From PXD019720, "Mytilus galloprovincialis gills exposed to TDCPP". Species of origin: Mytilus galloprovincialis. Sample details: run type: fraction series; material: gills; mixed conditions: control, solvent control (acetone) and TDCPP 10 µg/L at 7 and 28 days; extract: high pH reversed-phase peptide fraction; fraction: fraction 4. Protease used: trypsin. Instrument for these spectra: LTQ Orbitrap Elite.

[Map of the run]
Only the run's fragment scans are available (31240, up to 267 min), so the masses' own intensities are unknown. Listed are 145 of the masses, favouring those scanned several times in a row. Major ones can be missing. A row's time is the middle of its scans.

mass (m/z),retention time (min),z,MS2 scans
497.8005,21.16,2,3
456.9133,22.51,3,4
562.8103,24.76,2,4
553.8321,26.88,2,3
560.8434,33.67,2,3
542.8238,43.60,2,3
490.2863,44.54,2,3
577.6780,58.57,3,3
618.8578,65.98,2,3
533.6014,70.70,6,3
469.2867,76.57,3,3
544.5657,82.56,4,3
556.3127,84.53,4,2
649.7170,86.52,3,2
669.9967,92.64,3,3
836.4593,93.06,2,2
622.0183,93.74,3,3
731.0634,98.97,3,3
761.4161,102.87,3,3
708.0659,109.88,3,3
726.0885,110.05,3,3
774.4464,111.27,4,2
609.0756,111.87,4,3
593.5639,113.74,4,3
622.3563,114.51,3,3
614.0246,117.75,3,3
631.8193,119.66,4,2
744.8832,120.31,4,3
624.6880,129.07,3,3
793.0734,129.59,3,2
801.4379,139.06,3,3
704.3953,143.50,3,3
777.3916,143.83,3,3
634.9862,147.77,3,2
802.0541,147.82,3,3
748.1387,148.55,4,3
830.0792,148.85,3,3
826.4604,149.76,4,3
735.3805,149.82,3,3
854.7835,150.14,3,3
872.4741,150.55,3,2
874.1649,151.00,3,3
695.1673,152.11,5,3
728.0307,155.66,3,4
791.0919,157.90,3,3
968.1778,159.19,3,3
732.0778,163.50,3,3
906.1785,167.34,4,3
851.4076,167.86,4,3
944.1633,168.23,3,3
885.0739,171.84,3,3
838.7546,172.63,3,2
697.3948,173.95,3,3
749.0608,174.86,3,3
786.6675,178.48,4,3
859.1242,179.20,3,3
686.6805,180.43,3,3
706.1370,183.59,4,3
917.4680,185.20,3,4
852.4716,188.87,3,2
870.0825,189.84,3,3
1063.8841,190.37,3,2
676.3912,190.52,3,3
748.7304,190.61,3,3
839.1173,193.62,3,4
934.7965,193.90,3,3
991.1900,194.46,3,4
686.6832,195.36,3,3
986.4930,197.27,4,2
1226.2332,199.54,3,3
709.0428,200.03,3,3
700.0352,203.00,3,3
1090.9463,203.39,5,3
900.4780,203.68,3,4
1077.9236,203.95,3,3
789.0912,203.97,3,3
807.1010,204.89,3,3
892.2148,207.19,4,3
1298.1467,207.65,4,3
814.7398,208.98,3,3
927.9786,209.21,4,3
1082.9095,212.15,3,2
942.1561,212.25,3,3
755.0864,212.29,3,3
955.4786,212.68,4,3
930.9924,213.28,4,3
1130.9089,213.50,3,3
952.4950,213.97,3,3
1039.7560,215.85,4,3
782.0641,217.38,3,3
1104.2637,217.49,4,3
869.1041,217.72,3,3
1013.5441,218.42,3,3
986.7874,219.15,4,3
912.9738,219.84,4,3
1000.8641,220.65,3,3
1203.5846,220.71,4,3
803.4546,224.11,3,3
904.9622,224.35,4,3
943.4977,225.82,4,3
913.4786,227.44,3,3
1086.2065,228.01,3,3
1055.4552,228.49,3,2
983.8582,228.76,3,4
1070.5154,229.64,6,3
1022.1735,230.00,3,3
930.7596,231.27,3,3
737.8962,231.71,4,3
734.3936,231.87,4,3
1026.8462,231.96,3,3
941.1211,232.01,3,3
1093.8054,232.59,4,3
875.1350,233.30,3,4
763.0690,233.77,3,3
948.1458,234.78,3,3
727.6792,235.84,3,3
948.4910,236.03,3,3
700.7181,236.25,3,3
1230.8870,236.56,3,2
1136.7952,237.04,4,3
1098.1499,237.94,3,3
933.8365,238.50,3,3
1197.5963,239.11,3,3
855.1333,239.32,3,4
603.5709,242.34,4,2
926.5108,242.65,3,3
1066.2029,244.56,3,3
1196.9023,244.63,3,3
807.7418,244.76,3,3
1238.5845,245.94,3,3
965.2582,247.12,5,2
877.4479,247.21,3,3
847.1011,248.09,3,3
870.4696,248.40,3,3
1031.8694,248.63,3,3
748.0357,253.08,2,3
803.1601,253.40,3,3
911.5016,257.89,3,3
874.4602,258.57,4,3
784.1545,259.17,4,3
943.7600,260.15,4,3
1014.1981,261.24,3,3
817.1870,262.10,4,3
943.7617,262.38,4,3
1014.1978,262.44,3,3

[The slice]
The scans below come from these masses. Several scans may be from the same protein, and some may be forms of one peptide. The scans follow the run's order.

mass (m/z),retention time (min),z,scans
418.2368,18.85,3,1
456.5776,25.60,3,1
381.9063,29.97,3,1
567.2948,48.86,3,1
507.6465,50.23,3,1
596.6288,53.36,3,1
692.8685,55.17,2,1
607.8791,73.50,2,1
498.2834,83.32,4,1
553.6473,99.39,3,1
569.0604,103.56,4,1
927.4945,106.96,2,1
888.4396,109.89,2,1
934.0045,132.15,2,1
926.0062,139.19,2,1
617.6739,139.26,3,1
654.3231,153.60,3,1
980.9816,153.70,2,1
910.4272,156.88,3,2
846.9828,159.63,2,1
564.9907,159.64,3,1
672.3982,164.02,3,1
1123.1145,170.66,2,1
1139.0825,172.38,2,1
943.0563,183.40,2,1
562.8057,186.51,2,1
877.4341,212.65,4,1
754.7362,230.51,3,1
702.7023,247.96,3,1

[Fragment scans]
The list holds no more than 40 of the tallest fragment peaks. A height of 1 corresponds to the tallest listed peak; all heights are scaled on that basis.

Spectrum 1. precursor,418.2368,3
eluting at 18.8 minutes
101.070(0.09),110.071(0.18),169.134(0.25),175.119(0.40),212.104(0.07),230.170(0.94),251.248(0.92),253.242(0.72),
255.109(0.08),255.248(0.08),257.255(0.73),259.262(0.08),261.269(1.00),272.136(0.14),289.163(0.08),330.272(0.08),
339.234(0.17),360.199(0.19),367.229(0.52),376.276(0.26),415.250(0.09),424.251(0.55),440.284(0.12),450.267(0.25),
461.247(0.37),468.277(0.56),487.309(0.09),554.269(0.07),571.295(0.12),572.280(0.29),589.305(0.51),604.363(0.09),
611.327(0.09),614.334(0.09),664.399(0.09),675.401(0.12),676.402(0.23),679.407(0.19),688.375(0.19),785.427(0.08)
Proposed peptide: (tmt)-HTPVQTANR
P(correct): 0.99
Identified fragments: 101.07 (imm. Q); 110.07 (imm. H); 175.12 (y1); 230.17 (whole tag); 272.14 (y2-NH3); 289.16 (y2); 339.23 (a1); 360.20 (y3); 367.23 (b1); 440.28 (a2); 450.27 (b2-H2O); 461.25 (y4); 468.28 (b2); 571.30 (y5-H2O); 572.28 (y5-NH3); 589.31 (y5); 664.40 (b4); 688.38 (y6); 785.43 (y7)

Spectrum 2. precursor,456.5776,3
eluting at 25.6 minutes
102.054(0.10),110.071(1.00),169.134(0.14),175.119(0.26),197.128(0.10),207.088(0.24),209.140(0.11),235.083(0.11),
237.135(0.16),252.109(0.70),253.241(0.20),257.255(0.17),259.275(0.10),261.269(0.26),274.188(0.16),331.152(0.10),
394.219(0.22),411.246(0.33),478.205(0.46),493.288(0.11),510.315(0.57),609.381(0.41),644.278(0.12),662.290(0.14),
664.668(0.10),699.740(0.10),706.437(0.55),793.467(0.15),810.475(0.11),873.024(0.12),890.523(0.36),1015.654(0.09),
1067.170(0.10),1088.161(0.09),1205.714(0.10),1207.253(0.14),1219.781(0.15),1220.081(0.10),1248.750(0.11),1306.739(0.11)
Proposed peptide: HNPEPSPVVHVR
P(correct): 0.99
Identified fragments: 102.05 (imm. E); 110.07 (imm. H); 169.13 (int(PV-CO)); 175.12 (y1); 197.13 (int(PV)); 209.14 (int(VH-CO)); 235.08 (b2-NH3); 237.14 (int(VH)); 252.11 (b2); 274.19 (y2); 331.15 (b3-H2O); 394.22 (y3-NH3); 411.25 (y3); 478.21 (b4); 493.29 (y4-NH3); 510.32 (y4); 609.38 (y5); 644.28 (b6-H2O); 662.29 (b6); 706.44 (y6); 793.47 (y7); 890.52 (y8)

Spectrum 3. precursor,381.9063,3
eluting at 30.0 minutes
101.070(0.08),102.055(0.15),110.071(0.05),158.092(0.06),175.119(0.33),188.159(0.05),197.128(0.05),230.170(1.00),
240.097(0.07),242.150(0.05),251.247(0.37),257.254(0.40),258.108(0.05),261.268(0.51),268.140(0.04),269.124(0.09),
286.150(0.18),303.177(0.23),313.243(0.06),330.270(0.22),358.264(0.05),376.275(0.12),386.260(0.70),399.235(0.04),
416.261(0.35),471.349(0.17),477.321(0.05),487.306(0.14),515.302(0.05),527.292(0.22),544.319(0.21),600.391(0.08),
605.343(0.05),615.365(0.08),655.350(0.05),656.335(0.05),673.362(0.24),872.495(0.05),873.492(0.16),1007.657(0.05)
Proposed peptide: IK(tmt)EQLQR
P(correct): 0.99
Identified fragments: 101.07 (imm. Q); 102.06 (imm. E); 158.09 (y1-NH3); 175.12 (y1); 230.17 (whole tag); 286.15 (y2-NH3); 303.18 (y2); 399.24 (y3-NH3); 416.26 (y3); 471.35 (b2); 527.29 (y4-NH3); 544.32 (y4); 600.39 (b3); 615.37 (int(K(tmt)EQ)); 655.35 (y5-H2O); 656.34 (y5-NH3); 673.36 (y5)

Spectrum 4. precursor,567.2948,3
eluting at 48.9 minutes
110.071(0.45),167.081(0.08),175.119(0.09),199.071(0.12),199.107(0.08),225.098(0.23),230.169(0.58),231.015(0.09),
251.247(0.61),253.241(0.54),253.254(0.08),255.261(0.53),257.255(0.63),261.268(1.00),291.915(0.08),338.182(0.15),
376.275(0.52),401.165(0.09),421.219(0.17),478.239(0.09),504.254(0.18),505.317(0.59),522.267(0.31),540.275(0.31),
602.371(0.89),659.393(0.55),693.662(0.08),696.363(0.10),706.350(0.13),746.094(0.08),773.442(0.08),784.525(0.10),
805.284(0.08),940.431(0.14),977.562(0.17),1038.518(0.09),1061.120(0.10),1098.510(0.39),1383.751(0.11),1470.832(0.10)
Proposed peptide: HSLTTPSTDTGPEK(tmt)
P(correct): 0.99
Identified fragments: 110.07 (imm. H); 199.11 (int(TP)); 225.10 (b2); 230.17 (whole tag); 338.18 (b3); 376.28 (y1); 401.17 (int(PSTD)); 421.22 (b4-H2O); 505.32 (y2); 522.27 (b5-H2O); 540.28 (b5); 602.37 (y3); 659.39 (y4); 706.35 (b7-H2O); 940.43 (b9); 1098.51 (b11)

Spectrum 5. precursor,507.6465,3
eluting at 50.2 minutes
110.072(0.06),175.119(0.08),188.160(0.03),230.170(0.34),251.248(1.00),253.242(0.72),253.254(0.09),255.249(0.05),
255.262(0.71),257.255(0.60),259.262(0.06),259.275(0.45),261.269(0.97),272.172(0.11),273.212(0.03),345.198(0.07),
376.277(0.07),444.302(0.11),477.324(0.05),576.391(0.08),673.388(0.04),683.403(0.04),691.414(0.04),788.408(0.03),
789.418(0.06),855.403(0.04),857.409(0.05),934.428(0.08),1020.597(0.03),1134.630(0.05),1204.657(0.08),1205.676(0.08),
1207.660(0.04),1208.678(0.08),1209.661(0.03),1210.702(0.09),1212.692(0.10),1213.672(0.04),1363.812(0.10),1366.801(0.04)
Proposed peptide: (tmt)-DQK(tmt)DVTK(tmt)
P(correct): 0.90
Identified fragments: 230.17 (whole tag); 345.20 (b1); 376.28 (y1); 477.32 (y2); 576.39 (y3); 691.41 (y4)

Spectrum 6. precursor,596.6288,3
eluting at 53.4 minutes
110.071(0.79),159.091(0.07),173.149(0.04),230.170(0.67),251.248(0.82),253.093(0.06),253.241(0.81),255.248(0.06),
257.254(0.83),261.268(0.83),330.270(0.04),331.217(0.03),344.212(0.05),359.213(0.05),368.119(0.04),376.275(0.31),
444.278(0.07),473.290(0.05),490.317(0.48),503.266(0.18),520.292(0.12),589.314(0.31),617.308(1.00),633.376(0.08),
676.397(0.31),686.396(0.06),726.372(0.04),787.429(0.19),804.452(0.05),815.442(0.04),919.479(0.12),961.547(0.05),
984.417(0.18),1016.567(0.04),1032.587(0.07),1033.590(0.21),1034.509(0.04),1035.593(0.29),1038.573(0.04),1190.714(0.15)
Proposed peptide: (tmt)-ESGNHDDQWNK(tmt)
P(correct): 0.99
Identified fragments: 110.07 (imm. H); 159.09 (imm. W); 230.17 (whole tag); 331.22 (a1); 359.21 (b1); 368.12 (int(HDD)); 376.28 (y1); 473.29 (y2-NH3); 490.32 (y2); 503.27 (b3); 589.31 (a4); 617.31 (b4); 676.40 (y3); 787.43 (y4-NH3); 804.45 (y4); 919.48 (y5); 984.42 (b7); 1034.51 (y6)

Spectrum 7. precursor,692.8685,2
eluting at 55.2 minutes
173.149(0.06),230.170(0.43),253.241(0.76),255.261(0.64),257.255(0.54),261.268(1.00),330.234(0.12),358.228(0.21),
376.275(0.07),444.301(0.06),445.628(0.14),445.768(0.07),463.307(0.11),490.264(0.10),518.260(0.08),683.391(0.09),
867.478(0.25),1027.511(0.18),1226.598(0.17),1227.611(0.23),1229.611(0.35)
Proposed peptide: (tmt)-QC(cam)PSGYSK(tmt)
P(correct): 0.85
Lower-ranked matches: another sequence or form - 0.15
Identified fragments: 230.17 (whole tag); 330.23 (a1); 358.23 (b1); 376.28 (y1); 463.31 (y2); 490.26 (a2); 518.26 (b2); 683.39 (y4); 867.48 (y6); 1027.51 (y7)

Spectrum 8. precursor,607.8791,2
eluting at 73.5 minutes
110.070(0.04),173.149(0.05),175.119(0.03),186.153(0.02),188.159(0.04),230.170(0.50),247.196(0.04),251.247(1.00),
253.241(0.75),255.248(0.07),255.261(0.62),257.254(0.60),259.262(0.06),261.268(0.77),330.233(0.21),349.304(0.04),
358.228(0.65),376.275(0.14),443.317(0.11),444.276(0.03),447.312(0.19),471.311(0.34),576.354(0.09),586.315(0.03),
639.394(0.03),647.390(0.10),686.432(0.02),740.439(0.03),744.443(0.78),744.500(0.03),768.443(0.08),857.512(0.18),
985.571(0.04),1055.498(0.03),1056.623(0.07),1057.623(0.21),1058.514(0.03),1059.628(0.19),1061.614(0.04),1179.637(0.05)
Proposed peptide: (tmt)-QLPAEAK(tmt)
P(correct): 0.99
Identified fragments: 230.17 (whole tag); 330.23 (a1); 358.23 (b1); 376.28 (y1); 443.32 (a2); 447.31 (y2); 471.31 (b2); 576.35 (y3); 647.39 (y4); 744.44 (y5); 768.44 (b5)

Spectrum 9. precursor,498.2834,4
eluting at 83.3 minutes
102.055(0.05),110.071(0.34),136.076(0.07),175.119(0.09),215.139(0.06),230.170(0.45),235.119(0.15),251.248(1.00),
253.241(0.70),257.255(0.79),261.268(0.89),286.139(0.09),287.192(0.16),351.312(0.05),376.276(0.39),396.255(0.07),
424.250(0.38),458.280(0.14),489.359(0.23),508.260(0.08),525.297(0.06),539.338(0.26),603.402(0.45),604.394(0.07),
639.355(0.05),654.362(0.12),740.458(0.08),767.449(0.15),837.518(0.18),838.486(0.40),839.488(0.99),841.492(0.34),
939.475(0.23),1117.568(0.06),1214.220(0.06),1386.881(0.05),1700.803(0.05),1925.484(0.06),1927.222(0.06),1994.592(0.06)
Proposed peptide: (tmt)-GHTELGDITPHNIK(tmt)
P(correct): 0.99
Identified fragments: 102.06 (imm. E); 110.07 (imm. H); 230.17 (whole tag); 286.14 (int(LGD)); 287.19 (b1); 376.28 (y1); 396.26 (a2); 424.25 (b2); 489.36 (y2); 525.30 (b3); 603.40 (y3); 740.46 (y4); 837.52 (y5); 939.48 (b7)

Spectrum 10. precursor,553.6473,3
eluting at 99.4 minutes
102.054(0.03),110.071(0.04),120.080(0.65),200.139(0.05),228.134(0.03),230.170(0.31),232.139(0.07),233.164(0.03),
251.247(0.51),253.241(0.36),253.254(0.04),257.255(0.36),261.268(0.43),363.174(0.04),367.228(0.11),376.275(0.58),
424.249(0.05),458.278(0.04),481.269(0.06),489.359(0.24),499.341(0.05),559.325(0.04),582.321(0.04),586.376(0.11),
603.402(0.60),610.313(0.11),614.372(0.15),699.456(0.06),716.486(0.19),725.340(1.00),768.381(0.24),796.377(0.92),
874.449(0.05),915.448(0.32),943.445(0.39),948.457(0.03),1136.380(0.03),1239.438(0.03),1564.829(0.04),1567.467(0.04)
Proposed peptide: (tmt)-HGGEDAFINIK(tmt)
P(correct): 0.99
Identified fragments: 102.05 (imm. E); 110.07 (imm. H); 120.08 (imm. F); 200.14 (int(IN-CO)); 228.13 (int(IN)); 230.17 (whole tag); 363.17 (b5 2+); 367.23 (b1); 376.28 (y1); 424.25 (b2); 481.27 (b3); 489.36 (y2); 582.32 (a4); 586.38 (y3-NH3); 603.40 (y3); 610.31 (b4); 699.46 (y4-NH3); 716.49 (y4); 725.34 (b5); 768.38 (a6); 796.38 (b6); 915.45 (a7); 943.45 (b7)

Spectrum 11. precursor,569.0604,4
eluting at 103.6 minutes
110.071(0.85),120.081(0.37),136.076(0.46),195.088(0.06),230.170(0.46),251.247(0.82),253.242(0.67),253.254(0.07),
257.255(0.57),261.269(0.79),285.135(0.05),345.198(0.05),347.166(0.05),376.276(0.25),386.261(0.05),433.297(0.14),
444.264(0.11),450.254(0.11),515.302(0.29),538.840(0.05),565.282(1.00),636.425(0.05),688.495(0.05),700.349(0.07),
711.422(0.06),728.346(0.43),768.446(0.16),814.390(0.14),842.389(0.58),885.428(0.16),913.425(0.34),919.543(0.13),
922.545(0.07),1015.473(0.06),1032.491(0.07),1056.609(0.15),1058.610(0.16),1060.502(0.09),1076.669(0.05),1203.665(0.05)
Proposed peptide: (tmt)-GYDYNAFHDDIK(tmt)K(tmt)
P(correct): 0.99
Identified fragments: 110.07 (imm. H); 120.08 (imm. F); 136.08 (imm. Y); 230.17 (whole tag); 285.14 (int(FH)); 376.28 (y1); 450.25 (b2); 538.84 (y5 2+); 565.28 (b3); 700.35 (a4); 728.35 (b4); 814.39 (a5); 842.39 (b5); 885.43 (a6); 913.43 (b6); 1060.50 (b7); 1076.67 (y5)

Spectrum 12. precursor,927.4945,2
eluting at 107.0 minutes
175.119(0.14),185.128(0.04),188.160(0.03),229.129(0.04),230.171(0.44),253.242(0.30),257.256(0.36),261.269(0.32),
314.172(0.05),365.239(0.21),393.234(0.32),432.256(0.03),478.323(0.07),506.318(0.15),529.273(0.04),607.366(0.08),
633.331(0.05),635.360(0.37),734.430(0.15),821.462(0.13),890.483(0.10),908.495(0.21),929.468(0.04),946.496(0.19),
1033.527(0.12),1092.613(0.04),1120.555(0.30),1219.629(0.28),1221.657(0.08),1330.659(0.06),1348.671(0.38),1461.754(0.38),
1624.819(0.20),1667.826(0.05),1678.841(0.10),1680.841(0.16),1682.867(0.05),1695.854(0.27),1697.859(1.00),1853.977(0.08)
Proposed peptide: (tmt)-YIEVSSP(ox)VTSNSVAR
P(correct): 0.70
Lower-ranked matches: another sequence or form - 0.30
Identified fragments: 175.12 (y1); 229.13 (y2-NH3); 230.17 (whole tag); 314.17 (int(P(ox)VT)); 365.24 (a1); 393.23 (b1); 432.26 (y4); 478.32 (a2); 506.32 (b2); 529.27 (y5-NH3); 607.37 (a3); 633.33 (y6); 635.36 (b3); 734.43 (b4); 821.46 (b5); 890.48 (b6-H2O); 908.50 (b6); 929.47 (y9-NH3); 946.50 (y9); 1033.53 (y10); 1120.56 (y11); 1219.63 (y12); 1221.66 (b9); 1330.66 (y13-H2O); 1348.67 (y13); 1461.75 (y14); 1853.98 (parent)

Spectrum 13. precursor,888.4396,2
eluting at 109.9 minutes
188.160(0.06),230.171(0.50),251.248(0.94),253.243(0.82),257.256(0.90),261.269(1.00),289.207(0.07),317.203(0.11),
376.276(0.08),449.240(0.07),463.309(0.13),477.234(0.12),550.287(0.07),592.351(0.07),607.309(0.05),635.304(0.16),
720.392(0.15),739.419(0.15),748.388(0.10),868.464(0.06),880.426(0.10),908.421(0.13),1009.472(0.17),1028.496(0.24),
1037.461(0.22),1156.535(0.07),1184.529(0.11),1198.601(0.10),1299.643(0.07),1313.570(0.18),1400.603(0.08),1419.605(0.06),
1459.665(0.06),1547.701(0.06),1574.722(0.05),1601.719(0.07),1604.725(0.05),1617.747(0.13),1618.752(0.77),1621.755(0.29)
Proposed peptide: (tmt)-SC(cam)TGLC(cam)EFESK(tmt)
P(correct): 0.99
Identified fragments: 230.17 (whole tag); 289.21 (a1); 317.20 (b1); 376.28 (y1); 449.24 (a2); 463.31 (y2); 477.23 (b2); 550.29 (a3); 592.35 (y3); 607.31 (a4); 635.30 (b4); 720.39 (a5); 739.42 (y4); 748.39 (b5); 868.46 (y5); 880.43 (a6); 908.42 (b6); 1009.47 (a7); 1028.50 (y6); 1037.46 (b7); 1156.54 (a8); 1184.53 (b8); 1198.60 (y8); 1299.64 (y9); 1313.57 (b9); 1400.60 (b10)

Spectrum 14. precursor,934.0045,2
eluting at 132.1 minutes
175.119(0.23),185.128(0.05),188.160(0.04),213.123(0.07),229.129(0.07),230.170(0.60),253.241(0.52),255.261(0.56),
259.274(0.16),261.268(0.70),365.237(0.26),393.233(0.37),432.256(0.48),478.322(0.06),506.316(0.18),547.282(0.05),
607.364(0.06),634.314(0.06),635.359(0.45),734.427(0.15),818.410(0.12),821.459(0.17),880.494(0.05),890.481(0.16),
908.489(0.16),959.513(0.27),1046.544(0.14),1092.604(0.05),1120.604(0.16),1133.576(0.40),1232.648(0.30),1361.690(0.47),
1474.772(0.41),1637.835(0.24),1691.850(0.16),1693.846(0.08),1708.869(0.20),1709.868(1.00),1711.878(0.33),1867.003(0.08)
Proposed peptide: (tmt)-YIEVSSP(ox)VISDSVAR
P(correct): 0.75
Lower-ranked matches: another sequence or form - 0.25
Identified fragments: 175.12 (y1); 185.13 (int(P(ox)V-CO)); 213.12 (int(P(ox)V)); 229.13 (y2-NH3); 230.17 (whole tag); 365.24 (a1); 393.23 (b1); 432.26 (y4); 478.32 (a2); 506.32 (b2); 547.28 (y5); 607.36 (a3); 634.31 (y6); 635.36 (b3); 734.43 (b4); 821.46 (b5); 880.49 (a6); 890.48 (b6-H2O); 908.49 (b6); 959.51 (y9); 1046.54 (y10); 1092.60 (a8); 1120.60 (b8); 1133.58 (y11); 1232.65 (y12); 1361.69 (y13); 1474.77 (y14); 1867.00 (parent)

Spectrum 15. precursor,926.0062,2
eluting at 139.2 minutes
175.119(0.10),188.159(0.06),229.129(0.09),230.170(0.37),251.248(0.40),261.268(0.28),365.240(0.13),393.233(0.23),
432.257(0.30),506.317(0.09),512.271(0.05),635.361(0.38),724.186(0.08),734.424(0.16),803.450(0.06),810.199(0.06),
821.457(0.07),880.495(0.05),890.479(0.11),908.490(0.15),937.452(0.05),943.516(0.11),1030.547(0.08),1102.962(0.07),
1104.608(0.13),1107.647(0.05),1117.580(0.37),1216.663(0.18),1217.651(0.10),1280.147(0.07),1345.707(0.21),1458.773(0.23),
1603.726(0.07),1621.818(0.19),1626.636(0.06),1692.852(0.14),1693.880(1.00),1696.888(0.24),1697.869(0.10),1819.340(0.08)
Proposed peptide: (tmt)-YIEVSSPVISDSVAR
P(correct): 0.99
Identified fragments: 175.12 (y1); 229.13 (y2-NH3); 230.17 (whole tag); 365.24 (a1); 393.23 (b1); 432.26 (y4); 506.32 (b2); 512.27 (int(PVISD)); 635.36 (b3); 734.42 (b4); 803.45 (b5-H2O); 821.46 (b5); 880.50 (a6); 890.48 (b6-H2O); 908.49 (b6); 943.52 (y9); 1030.55 (y10); 1104.61 (b8); 1117.58 (y11); 1216.66 (y12); 1345.71 (y13); 1458.77 (y14)

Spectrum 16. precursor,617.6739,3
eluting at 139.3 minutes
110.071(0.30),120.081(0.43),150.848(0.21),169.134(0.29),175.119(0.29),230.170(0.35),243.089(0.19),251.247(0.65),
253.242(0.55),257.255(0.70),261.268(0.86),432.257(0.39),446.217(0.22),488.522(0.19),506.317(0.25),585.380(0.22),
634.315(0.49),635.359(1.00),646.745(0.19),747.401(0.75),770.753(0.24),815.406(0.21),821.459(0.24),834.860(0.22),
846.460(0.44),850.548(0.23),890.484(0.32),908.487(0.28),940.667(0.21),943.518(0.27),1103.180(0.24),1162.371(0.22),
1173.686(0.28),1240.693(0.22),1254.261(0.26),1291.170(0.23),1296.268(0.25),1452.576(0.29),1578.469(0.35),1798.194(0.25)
The same neutral mass as scan 15, in a different charge state and at about the same time. Shared peaks include that scan's b2, b3, b5, b6, y1, y4 and y9.
Proposed peptide: (tmt)-YIEVSSPVISDSVAR
P(correct): 0.99
Identified fragments: 175.12 (y1); 230.17 (whole tag); 432.26 (y4); 506.32 (b2); 634.32 (y6); 635.36 (b3); 747.40 (y7); 821.46 (b5); 846.46 (y8); 890.48 (b6-H2O); 908.49 (b6); 943.52 (y9)

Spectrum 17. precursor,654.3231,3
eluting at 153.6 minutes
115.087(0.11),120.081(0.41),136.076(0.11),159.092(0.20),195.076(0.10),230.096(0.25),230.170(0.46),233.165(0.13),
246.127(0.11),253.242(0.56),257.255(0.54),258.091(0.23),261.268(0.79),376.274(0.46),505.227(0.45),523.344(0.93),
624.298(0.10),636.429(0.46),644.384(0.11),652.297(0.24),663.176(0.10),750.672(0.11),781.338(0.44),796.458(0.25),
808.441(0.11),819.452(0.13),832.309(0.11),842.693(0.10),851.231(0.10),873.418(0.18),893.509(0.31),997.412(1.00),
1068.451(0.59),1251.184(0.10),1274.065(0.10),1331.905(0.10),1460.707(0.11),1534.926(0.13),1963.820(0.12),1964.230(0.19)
Proposed peptide: (tmt)-C(cam)DFETDAPC(cam)IFK(tmt)
P(correct): 0.99
Identified fragments: 120.08 (imm. F); 230.10 (int(PC(cam)-CO)); 230.17 (whole tag); 258.09 (int(PC(cam))); 376.27 (y1); 505.23 (b2); 523.34 (y2); 624.30 (a3); 636.43 (y3); 652.30 (b3); 781.34 (b4); 796.46 (y4); 893.51 (y5); 997.41 (b6); 1068.45 (b7)

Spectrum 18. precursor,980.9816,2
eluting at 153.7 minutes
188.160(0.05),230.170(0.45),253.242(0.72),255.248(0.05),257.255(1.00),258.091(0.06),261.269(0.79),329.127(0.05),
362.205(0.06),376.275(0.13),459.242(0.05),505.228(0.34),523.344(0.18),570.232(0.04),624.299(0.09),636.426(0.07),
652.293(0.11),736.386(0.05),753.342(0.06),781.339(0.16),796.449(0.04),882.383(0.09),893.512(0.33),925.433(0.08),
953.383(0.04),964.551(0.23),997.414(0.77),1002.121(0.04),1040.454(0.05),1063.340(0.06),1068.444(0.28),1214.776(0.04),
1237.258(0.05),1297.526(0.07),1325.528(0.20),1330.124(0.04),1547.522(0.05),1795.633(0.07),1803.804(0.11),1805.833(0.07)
The same neutral mass as scan 17, in a different charge state and at about the same time. Recurring here: scan 17's b4, b6, b7, y1, y2, y3, y4 and y5.
Proposed peptide: (tmt)-C(cam)DFETDAPC(cam)IFK(tmt)
P(correct): 0.99
Identified fragments: 230.17 (whole tag); 258.09 (int(PC(cam))); 329.13 (int(APC(cam))); 362.21 (a1); 376.28 (y1); 505.23 (b2); 523.34 (y2); 624.30 (a3); 636.43 (y3); 652.29 (b3); 753.34 (a4); 781.34 (b4); 796.45 (y4); 882.38 (b5); 893.51 (y5); 964.55 (y6); 997.41 (b6); 1040.45 (a7); 1068.44 (b7); 1325.53 (b9)

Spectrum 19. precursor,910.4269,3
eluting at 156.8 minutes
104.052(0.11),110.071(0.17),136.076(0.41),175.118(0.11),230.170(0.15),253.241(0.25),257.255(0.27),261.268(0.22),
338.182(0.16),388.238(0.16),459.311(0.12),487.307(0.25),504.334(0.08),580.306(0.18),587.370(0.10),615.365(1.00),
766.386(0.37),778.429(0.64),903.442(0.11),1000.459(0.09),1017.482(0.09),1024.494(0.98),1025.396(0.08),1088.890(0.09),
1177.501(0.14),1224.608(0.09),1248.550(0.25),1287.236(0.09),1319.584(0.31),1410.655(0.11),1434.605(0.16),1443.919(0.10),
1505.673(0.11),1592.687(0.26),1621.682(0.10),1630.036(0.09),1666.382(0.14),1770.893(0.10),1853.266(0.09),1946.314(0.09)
Proposed peptide: (tmt)-ASVQYMDISADAAC(cam)NHWLEYR
P(correct): 0.99
Identified fragments: 104.05 (imm. M); 110.07 (imm. H); 136.08 (imm. Y); 175.12 (y1); 230.17 (whole tag); 338.18 (y2); 388.24 (b2); 459.31 (a3); 487.31 (b3); 580.31 (y4); 587.37 (a4); 615.37 (b4); 766.39 (y5); 778.43 (b5); 903.44 (y6); 1000.46 (y7-NH3); 1017.48 (y7); 1024.49 (b7); 1224.61 (b9); 1248.55 (y9); 1319.58 (y10); 1410.66 (b11); 1434.61 (y11); 1505.67 (y12); 1592.69 (y13)

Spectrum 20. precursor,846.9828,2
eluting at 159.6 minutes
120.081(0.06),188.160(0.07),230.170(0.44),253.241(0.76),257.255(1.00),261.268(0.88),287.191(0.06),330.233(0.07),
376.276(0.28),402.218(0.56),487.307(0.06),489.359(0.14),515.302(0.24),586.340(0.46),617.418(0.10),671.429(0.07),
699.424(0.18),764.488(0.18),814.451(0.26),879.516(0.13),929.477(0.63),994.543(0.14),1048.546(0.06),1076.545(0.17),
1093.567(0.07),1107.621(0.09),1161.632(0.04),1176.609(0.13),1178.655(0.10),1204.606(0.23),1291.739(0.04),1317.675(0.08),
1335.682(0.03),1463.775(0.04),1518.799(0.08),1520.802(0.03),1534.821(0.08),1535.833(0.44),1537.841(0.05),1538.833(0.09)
Proposed peptide: (tmt)-GDIAIDDFQLK(tmt)
P(correct): 0.99
Identified fragments: 120.08 (imm. F); 230.17 (whole tag); 287.19 (b1); 376.28 (y1); 402.22 (b2); 487.31 (a3); 489.36 (y2); 515.30 (b3); 586.34 (b4); 617.42 (y3); 671.43 (a5); 699.42 (b5); 764.49 (y4); 814.45 (b6); 879.52 (y5); 929.48 (b7); 994.54 (y6); 1048.55 (a8); 1076.55 (b8); 1107.62 (y7); 1161.63 (y8-NH3); 1176.61 (a9); 1178.66 (y8); 1204.61 (b9); 1291.74 (y9)

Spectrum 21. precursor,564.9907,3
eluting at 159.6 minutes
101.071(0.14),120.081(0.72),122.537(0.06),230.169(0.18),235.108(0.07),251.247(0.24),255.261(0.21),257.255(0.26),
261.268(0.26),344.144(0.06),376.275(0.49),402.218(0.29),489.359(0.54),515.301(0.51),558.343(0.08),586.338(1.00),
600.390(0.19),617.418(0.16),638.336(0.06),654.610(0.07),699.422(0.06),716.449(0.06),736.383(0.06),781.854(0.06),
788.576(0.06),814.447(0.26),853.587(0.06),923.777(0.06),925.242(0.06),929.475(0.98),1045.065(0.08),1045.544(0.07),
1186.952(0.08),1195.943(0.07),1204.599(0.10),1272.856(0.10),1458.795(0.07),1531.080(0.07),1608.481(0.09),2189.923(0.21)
The same neutral mass as scan 20, at another charge and at about the same time. Shared peaks include scan 20's b4, b5, b6, b7, b9, y1, y2 and y3.
Proposed peptide: (tmt)-GDIAIDDFQLK(tmt)
P(correct): 0.99
Identified fragments: 101.07 (imm. Q); 120.08 (imm. F); 230.17 (whole tag); 344.14 (int(IDD)); 376.28 (y1); 402.22 (b2); 489.36 (y2); 515.30 (b3); 558.34 (a4); 586.34 (b4); 600.39 (y3-NH3); 617.42 (y3); 699.42 (b5); 814.45 (b6); 929.48 (b7); 1204.60 (b9)

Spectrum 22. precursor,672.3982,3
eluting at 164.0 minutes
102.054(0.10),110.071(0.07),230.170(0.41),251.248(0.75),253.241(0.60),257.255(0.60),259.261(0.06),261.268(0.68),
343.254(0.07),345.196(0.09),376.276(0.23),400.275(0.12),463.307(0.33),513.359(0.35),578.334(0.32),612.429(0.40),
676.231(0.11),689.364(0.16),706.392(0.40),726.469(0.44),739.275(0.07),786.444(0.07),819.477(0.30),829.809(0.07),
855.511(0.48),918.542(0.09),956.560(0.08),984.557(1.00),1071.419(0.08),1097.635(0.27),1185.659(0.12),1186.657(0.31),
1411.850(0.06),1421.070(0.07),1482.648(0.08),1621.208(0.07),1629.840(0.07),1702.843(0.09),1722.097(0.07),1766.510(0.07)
Proposed peptide: (tmt)-IGIVNEELVLQDSK(tmt)
P(correct): 0.99
Identified fragments: 102.05 (imm. E); 230.17 (whole tag); 343.25 (b1); 376.28 (y1); 400.28 (b2); 463.31 (y2); 513.36 (b3); 578.33 (y3); 612.43 (b4); 689.36 (y4-NH3); 706.39 (y4); 726.47 (b5); 819.48 (y5); 855.51 (b6); 918.54 (y6); 956.56 (a7); 984.56 (b7); 1097.64 (b8)

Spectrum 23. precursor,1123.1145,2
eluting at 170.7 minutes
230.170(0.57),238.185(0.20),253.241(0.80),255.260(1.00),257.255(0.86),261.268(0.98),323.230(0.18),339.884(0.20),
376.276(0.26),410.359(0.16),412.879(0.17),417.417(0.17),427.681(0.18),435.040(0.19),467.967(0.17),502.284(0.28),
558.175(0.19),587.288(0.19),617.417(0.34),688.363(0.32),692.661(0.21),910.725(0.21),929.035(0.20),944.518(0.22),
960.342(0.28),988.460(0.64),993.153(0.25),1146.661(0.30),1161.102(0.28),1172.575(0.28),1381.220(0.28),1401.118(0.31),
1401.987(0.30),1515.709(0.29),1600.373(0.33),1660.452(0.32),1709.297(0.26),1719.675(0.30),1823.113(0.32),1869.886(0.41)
Proposed peptide: (tmt)-GNTWQGDIAIDDIQLK(tmt)
P(correct): 0.90
Identified fragments: 230.17 (whole tag); 376.28 (y1); 502.28 (b3); 617.42 (y3); 688.36 (b4); 988.46 (b7); 1172.58 (b9); 1515.71 (b12)

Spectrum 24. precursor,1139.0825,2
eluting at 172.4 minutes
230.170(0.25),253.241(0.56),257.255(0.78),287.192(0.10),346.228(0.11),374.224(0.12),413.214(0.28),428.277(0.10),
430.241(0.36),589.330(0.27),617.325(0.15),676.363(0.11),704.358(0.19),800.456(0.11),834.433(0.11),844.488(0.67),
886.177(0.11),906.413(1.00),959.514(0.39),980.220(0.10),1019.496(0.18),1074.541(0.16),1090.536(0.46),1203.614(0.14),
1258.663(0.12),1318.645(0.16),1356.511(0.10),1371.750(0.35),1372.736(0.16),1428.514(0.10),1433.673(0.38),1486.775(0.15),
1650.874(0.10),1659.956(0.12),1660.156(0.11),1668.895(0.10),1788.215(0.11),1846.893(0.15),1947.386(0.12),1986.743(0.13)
Proposed peptide: (tmt)-GSGWSSDIAIDDISLTPGTR
P(correct): 0.99
Identified fragments: 230.17 (whole tag); 287.19 (b1); 346.23 (a2); 374.22 (b2); 413.21 (y4-NH3); 430.24 (y4); 589.33 (a4); 617.33 (b4); 676.36 (a5); 704.36 (b5); 844.49 (y8); 906.41 (b7); 959.51 (y9); 1019.50 (b8); 1074.54 (y10); 1090.54 (b9); 1203.61 (b10); 1258.66 (y12); 1318.65 (b11); 1371.75 (y13); 1433.67 (b12); 1486.78 (y14)

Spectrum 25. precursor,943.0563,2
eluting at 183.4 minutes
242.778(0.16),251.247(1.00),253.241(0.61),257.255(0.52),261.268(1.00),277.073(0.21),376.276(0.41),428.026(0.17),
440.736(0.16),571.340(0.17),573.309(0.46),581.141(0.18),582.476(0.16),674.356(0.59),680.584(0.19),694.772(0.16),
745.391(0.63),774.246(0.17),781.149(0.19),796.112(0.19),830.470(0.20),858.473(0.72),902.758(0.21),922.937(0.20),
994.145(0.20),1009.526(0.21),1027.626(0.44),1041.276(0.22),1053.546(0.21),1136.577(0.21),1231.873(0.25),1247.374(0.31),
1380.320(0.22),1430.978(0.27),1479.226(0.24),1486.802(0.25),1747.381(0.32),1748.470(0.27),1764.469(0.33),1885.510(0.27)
Proposed peptide: (tmt)-DLDTALPALEAAVK(tmt)
P(correct): 0.75
Lower-ranked matches: another sequence or form - 0.25
Identified fragments: 376.28 (y1); 573.31 (b3); 674.36 (b4); 745.39 (b5); 858.47 (b6); 1027.63 (y8)

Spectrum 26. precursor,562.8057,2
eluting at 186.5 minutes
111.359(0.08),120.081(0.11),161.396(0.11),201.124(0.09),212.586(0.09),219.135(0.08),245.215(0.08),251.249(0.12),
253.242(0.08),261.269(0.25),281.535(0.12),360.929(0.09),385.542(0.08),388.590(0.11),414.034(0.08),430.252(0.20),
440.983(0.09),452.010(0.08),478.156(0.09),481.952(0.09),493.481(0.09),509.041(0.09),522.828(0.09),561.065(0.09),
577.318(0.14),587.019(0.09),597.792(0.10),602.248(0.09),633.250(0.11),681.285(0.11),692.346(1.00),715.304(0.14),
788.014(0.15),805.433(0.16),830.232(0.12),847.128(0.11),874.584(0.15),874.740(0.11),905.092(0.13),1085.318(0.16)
Proposed peptide: no reliable match

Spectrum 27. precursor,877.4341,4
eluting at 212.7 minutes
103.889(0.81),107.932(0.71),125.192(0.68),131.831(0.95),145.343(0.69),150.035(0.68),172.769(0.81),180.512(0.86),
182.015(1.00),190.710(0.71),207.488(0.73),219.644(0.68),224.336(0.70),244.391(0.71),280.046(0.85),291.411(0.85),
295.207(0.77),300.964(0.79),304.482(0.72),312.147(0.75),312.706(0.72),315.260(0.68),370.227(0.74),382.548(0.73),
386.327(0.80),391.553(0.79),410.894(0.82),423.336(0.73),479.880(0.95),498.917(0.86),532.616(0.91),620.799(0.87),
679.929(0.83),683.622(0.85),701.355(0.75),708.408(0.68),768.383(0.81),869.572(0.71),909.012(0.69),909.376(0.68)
Proposed peptide: unidentified

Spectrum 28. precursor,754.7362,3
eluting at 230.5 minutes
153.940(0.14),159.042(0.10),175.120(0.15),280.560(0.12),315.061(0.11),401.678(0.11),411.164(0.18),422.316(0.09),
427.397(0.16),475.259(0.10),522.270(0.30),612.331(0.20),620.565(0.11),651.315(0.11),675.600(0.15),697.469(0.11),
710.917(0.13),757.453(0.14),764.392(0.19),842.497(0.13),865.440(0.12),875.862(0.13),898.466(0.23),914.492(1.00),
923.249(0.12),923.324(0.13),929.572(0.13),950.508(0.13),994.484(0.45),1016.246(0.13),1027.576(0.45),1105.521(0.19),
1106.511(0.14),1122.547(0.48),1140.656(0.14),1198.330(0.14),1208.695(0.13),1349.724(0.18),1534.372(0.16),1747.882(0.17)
Proposed peptide: (tmt)-RENIGDLIQETLEAFER
P(correct): 0.99
Identified fragments: 175.12 (y1); 522.27 (y4); 612.33 (b3-NH3); 651.32 (y5); 764.39 (y6); 865.44 (y7); 914.49 (b6); 994.48 (y8); 1027.58 (b7); 1105.52 (y9-NH3); 1122.55 (y9); 1140.66 (b8); 1747.88 (y15)

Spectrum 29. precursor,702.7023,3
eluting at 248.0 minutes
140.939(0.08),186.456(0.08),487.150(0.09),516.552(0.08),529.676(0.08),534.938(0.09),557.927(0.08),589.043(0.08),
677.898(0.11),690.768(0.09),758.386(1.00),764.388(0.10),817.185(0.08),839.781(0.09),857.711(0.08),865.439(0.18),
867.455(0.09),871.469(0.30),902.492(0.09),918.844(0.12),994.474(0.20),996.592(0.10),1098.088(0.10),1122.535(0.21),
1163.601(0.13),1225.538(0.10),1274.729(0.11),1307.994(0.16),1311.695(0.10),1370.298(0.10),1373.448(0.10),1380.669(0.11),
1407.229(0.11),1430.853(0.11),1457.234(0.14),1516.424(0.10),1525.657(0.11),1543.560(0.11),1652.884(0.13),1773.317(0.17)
Compared with scan 28, this peptide measures about 156.10 Da lighter. Shared peaks include scan 28's y6, y7, y8 and y9. Moved by the same mass: scan 28's b6 to 758.39 (b5 here), b7 to 871.47 (b6 here).
Proposed peptide: (tmt)-ENIGDLIQETLEAFER
P(correct): 0.90
Identified fragments: 758.39 (b5); 764.39 (y6); 865.44 (y7); 871.47 (b6); 994.47 (y8); 1122.54 (y9)

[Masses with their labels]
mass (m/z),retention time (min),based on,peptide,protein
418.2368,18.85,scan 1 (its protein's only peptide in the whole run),(tmt)-HTPVQTANR,Uncharacterized protein (A0A8B6C2X9) (rests on one peptide)
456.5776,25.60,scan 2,HNPEPSPVVHVR,Heterogeneous nuclear ribonucleoprotein L (A0A8B6DVD9)
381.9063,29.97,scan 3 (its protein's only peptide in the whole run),IK(tmt)EQLQR,Uncharacterized protein (A0A8B6CHE2) (rests on one peptide)
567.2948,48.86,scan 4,HSLTTPSTDTGPEK(tmt),Uncharacterized protein (A0A8B6CYA5)
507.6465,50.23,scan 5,(tmt)-DQK(tmt)DVTK(tmt),"Dynein heavy chain, axonemal (A0A8B6E1I1)"
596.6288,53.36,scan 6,(tmt)-ESGNHDDQWNK(tmt),Uncharacterized protein (A0A8B6CYA5)
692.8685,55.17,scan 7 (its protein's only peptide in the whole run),(tmt)-QC(cam)PSGYSK(tmt),Fibronectin type-III domain-containing protein (A0A8B6GZ64) (rests on one peptide)
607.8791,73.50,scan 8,(tmt)-QLPAEAK(tmt),"Dynein heavy chain, axonemal (A0A8B6E1I1)"
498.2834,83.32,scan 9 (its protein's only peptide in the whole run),(tmt)-GHTELGDITPHNIK(tmt),N-terminal methionine N(alpha)-acetyltransferase NatE (A0A8B6BVD3) (rests on one peptide)
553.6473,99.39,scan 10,(tmt)-HGGEDAFINIK(tmt),Uncharacterized protein (A0A8B6ES13)
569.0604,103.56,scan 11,(tmt)-GYDYNAFHDDIK(tmt)K(tmt),"Dynein heavy chain, axonemal (A0A8B6E1I1)"
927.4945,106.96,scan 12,(tmt)-YIEVSSP(ox)VTSNSVAR (uncertain),"Uncharacterized protein (A0A8B6CYA5), if the peptide is right"
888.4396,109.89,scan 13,(tmt)-SC(cam)TGLC(cam)EFESK(tmt),Heterogeneous nuclear ribonucleoprotein L (A0A8B6DVD9)
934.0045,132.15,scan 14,(tmt)-YIEVSSP(ox)VISDSVAR (uncertain),"Uncharacterized protein (A0A8B6CYA5), if the peptide is right"
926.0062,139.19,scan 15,(tmt)-YIEVSSPVISDSVAR,Uncharacterized protein (A0A8B6CYA5)
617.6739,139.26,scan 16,(tmt)-YIEVSSPVISDSVAR,Uncharacterized protein (A0A8B6CYA5)
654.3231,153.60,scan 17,(tmt)-C(cam)DFETDAPC(cam)IFK(tmt),Uncharacterized protein (A0A8B6CYA5)
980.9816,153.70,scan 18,(tmt)-C(cam)DFETDAPC(cam)IFK(tmt),Uncharacterized protein (A0A8B6CYA5)
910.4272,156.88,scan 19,(tmt)-ASVQYMDISADAAC(cam)NHWLEYR,Uncharacterized protein (A0A8B6CYA5)
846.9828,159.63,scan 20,(tmt)-GDIAIDDFQLK(tmt),Uncharacterized protein (A0A8B6CYA5)
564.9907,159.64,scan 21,(tmt)-GDIAIDDFQLK(tmt),Uncharacterized protein (A0A8B6CYA5)
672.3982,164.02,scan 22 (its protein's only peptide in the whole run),(tmt)-IGIVNEELVLQDSK(tmt),Twinfilin (A0A8B6FGA4) (rests on one peptide)
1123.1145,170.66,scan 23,(tmt)-GNTWQGDIAIDDIQLK(tmt),Uncharacterized protein (A0A8B6CYA5)
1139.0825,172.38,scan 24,(tmt)-GSGWSSDIAIDDISLTPGTR,Uncharacterized protein (A0A8B6CYA5)
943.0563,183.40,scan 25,(tmt)-DLDTALPALEAAVK(tmt) (uncertain),"Dynein heavy chain, axonemal (A0A8B6E1I1), if the peptide is right"
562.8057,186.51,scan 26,not assigned,-
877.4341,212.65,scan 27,not assigned,-
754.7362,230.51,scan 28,(tmt)-RENIGDLIQETLEAFER,Uncharacterized protein (A0A8B6ES13)
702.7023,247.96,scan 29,(tmt)-ENIGDLIQETLEAFER,Uncharacterized protein (A0A8B6ES13)

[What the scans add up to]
- Scans 2 and 13: 2 peptides of Heterogeneous nuclear ribonucleoprotein L (MGAL_10B087621, A0A8B6DVD9). These scans cover residues 25-36 and 557-567 of its 628 residues.
- Scans 4, 6, 15, 16, 17, 18, 19, 20, 21, 23 and 24: 8 peptides of Uncharacterized protein (MGAL_10B032120, A0A8B6CYA5). These scans cover residues 84-104, 345-364, 476-486, 511-521, 579-593, 668-683, 696-707 and 719-732 of its 856 residues. Scans 12 and 14 may belong here too.
- Scans 5, 8 and 11: 3 peptides of Dynein heavy chain, axonemal (MGAL_10B071738, A0A8B6E1I1). These scans cover residues 1162-1168, 2483-2495 and 4040-4046 of its 4170 residues. Scan 25 may belong here too.
- Scans 10, 28 and 29: 3 peptides of Uncharacterized protein (MGAL_10B018108, A0A8B6ES13). These scans cover residues 213-240 of its 252 residues.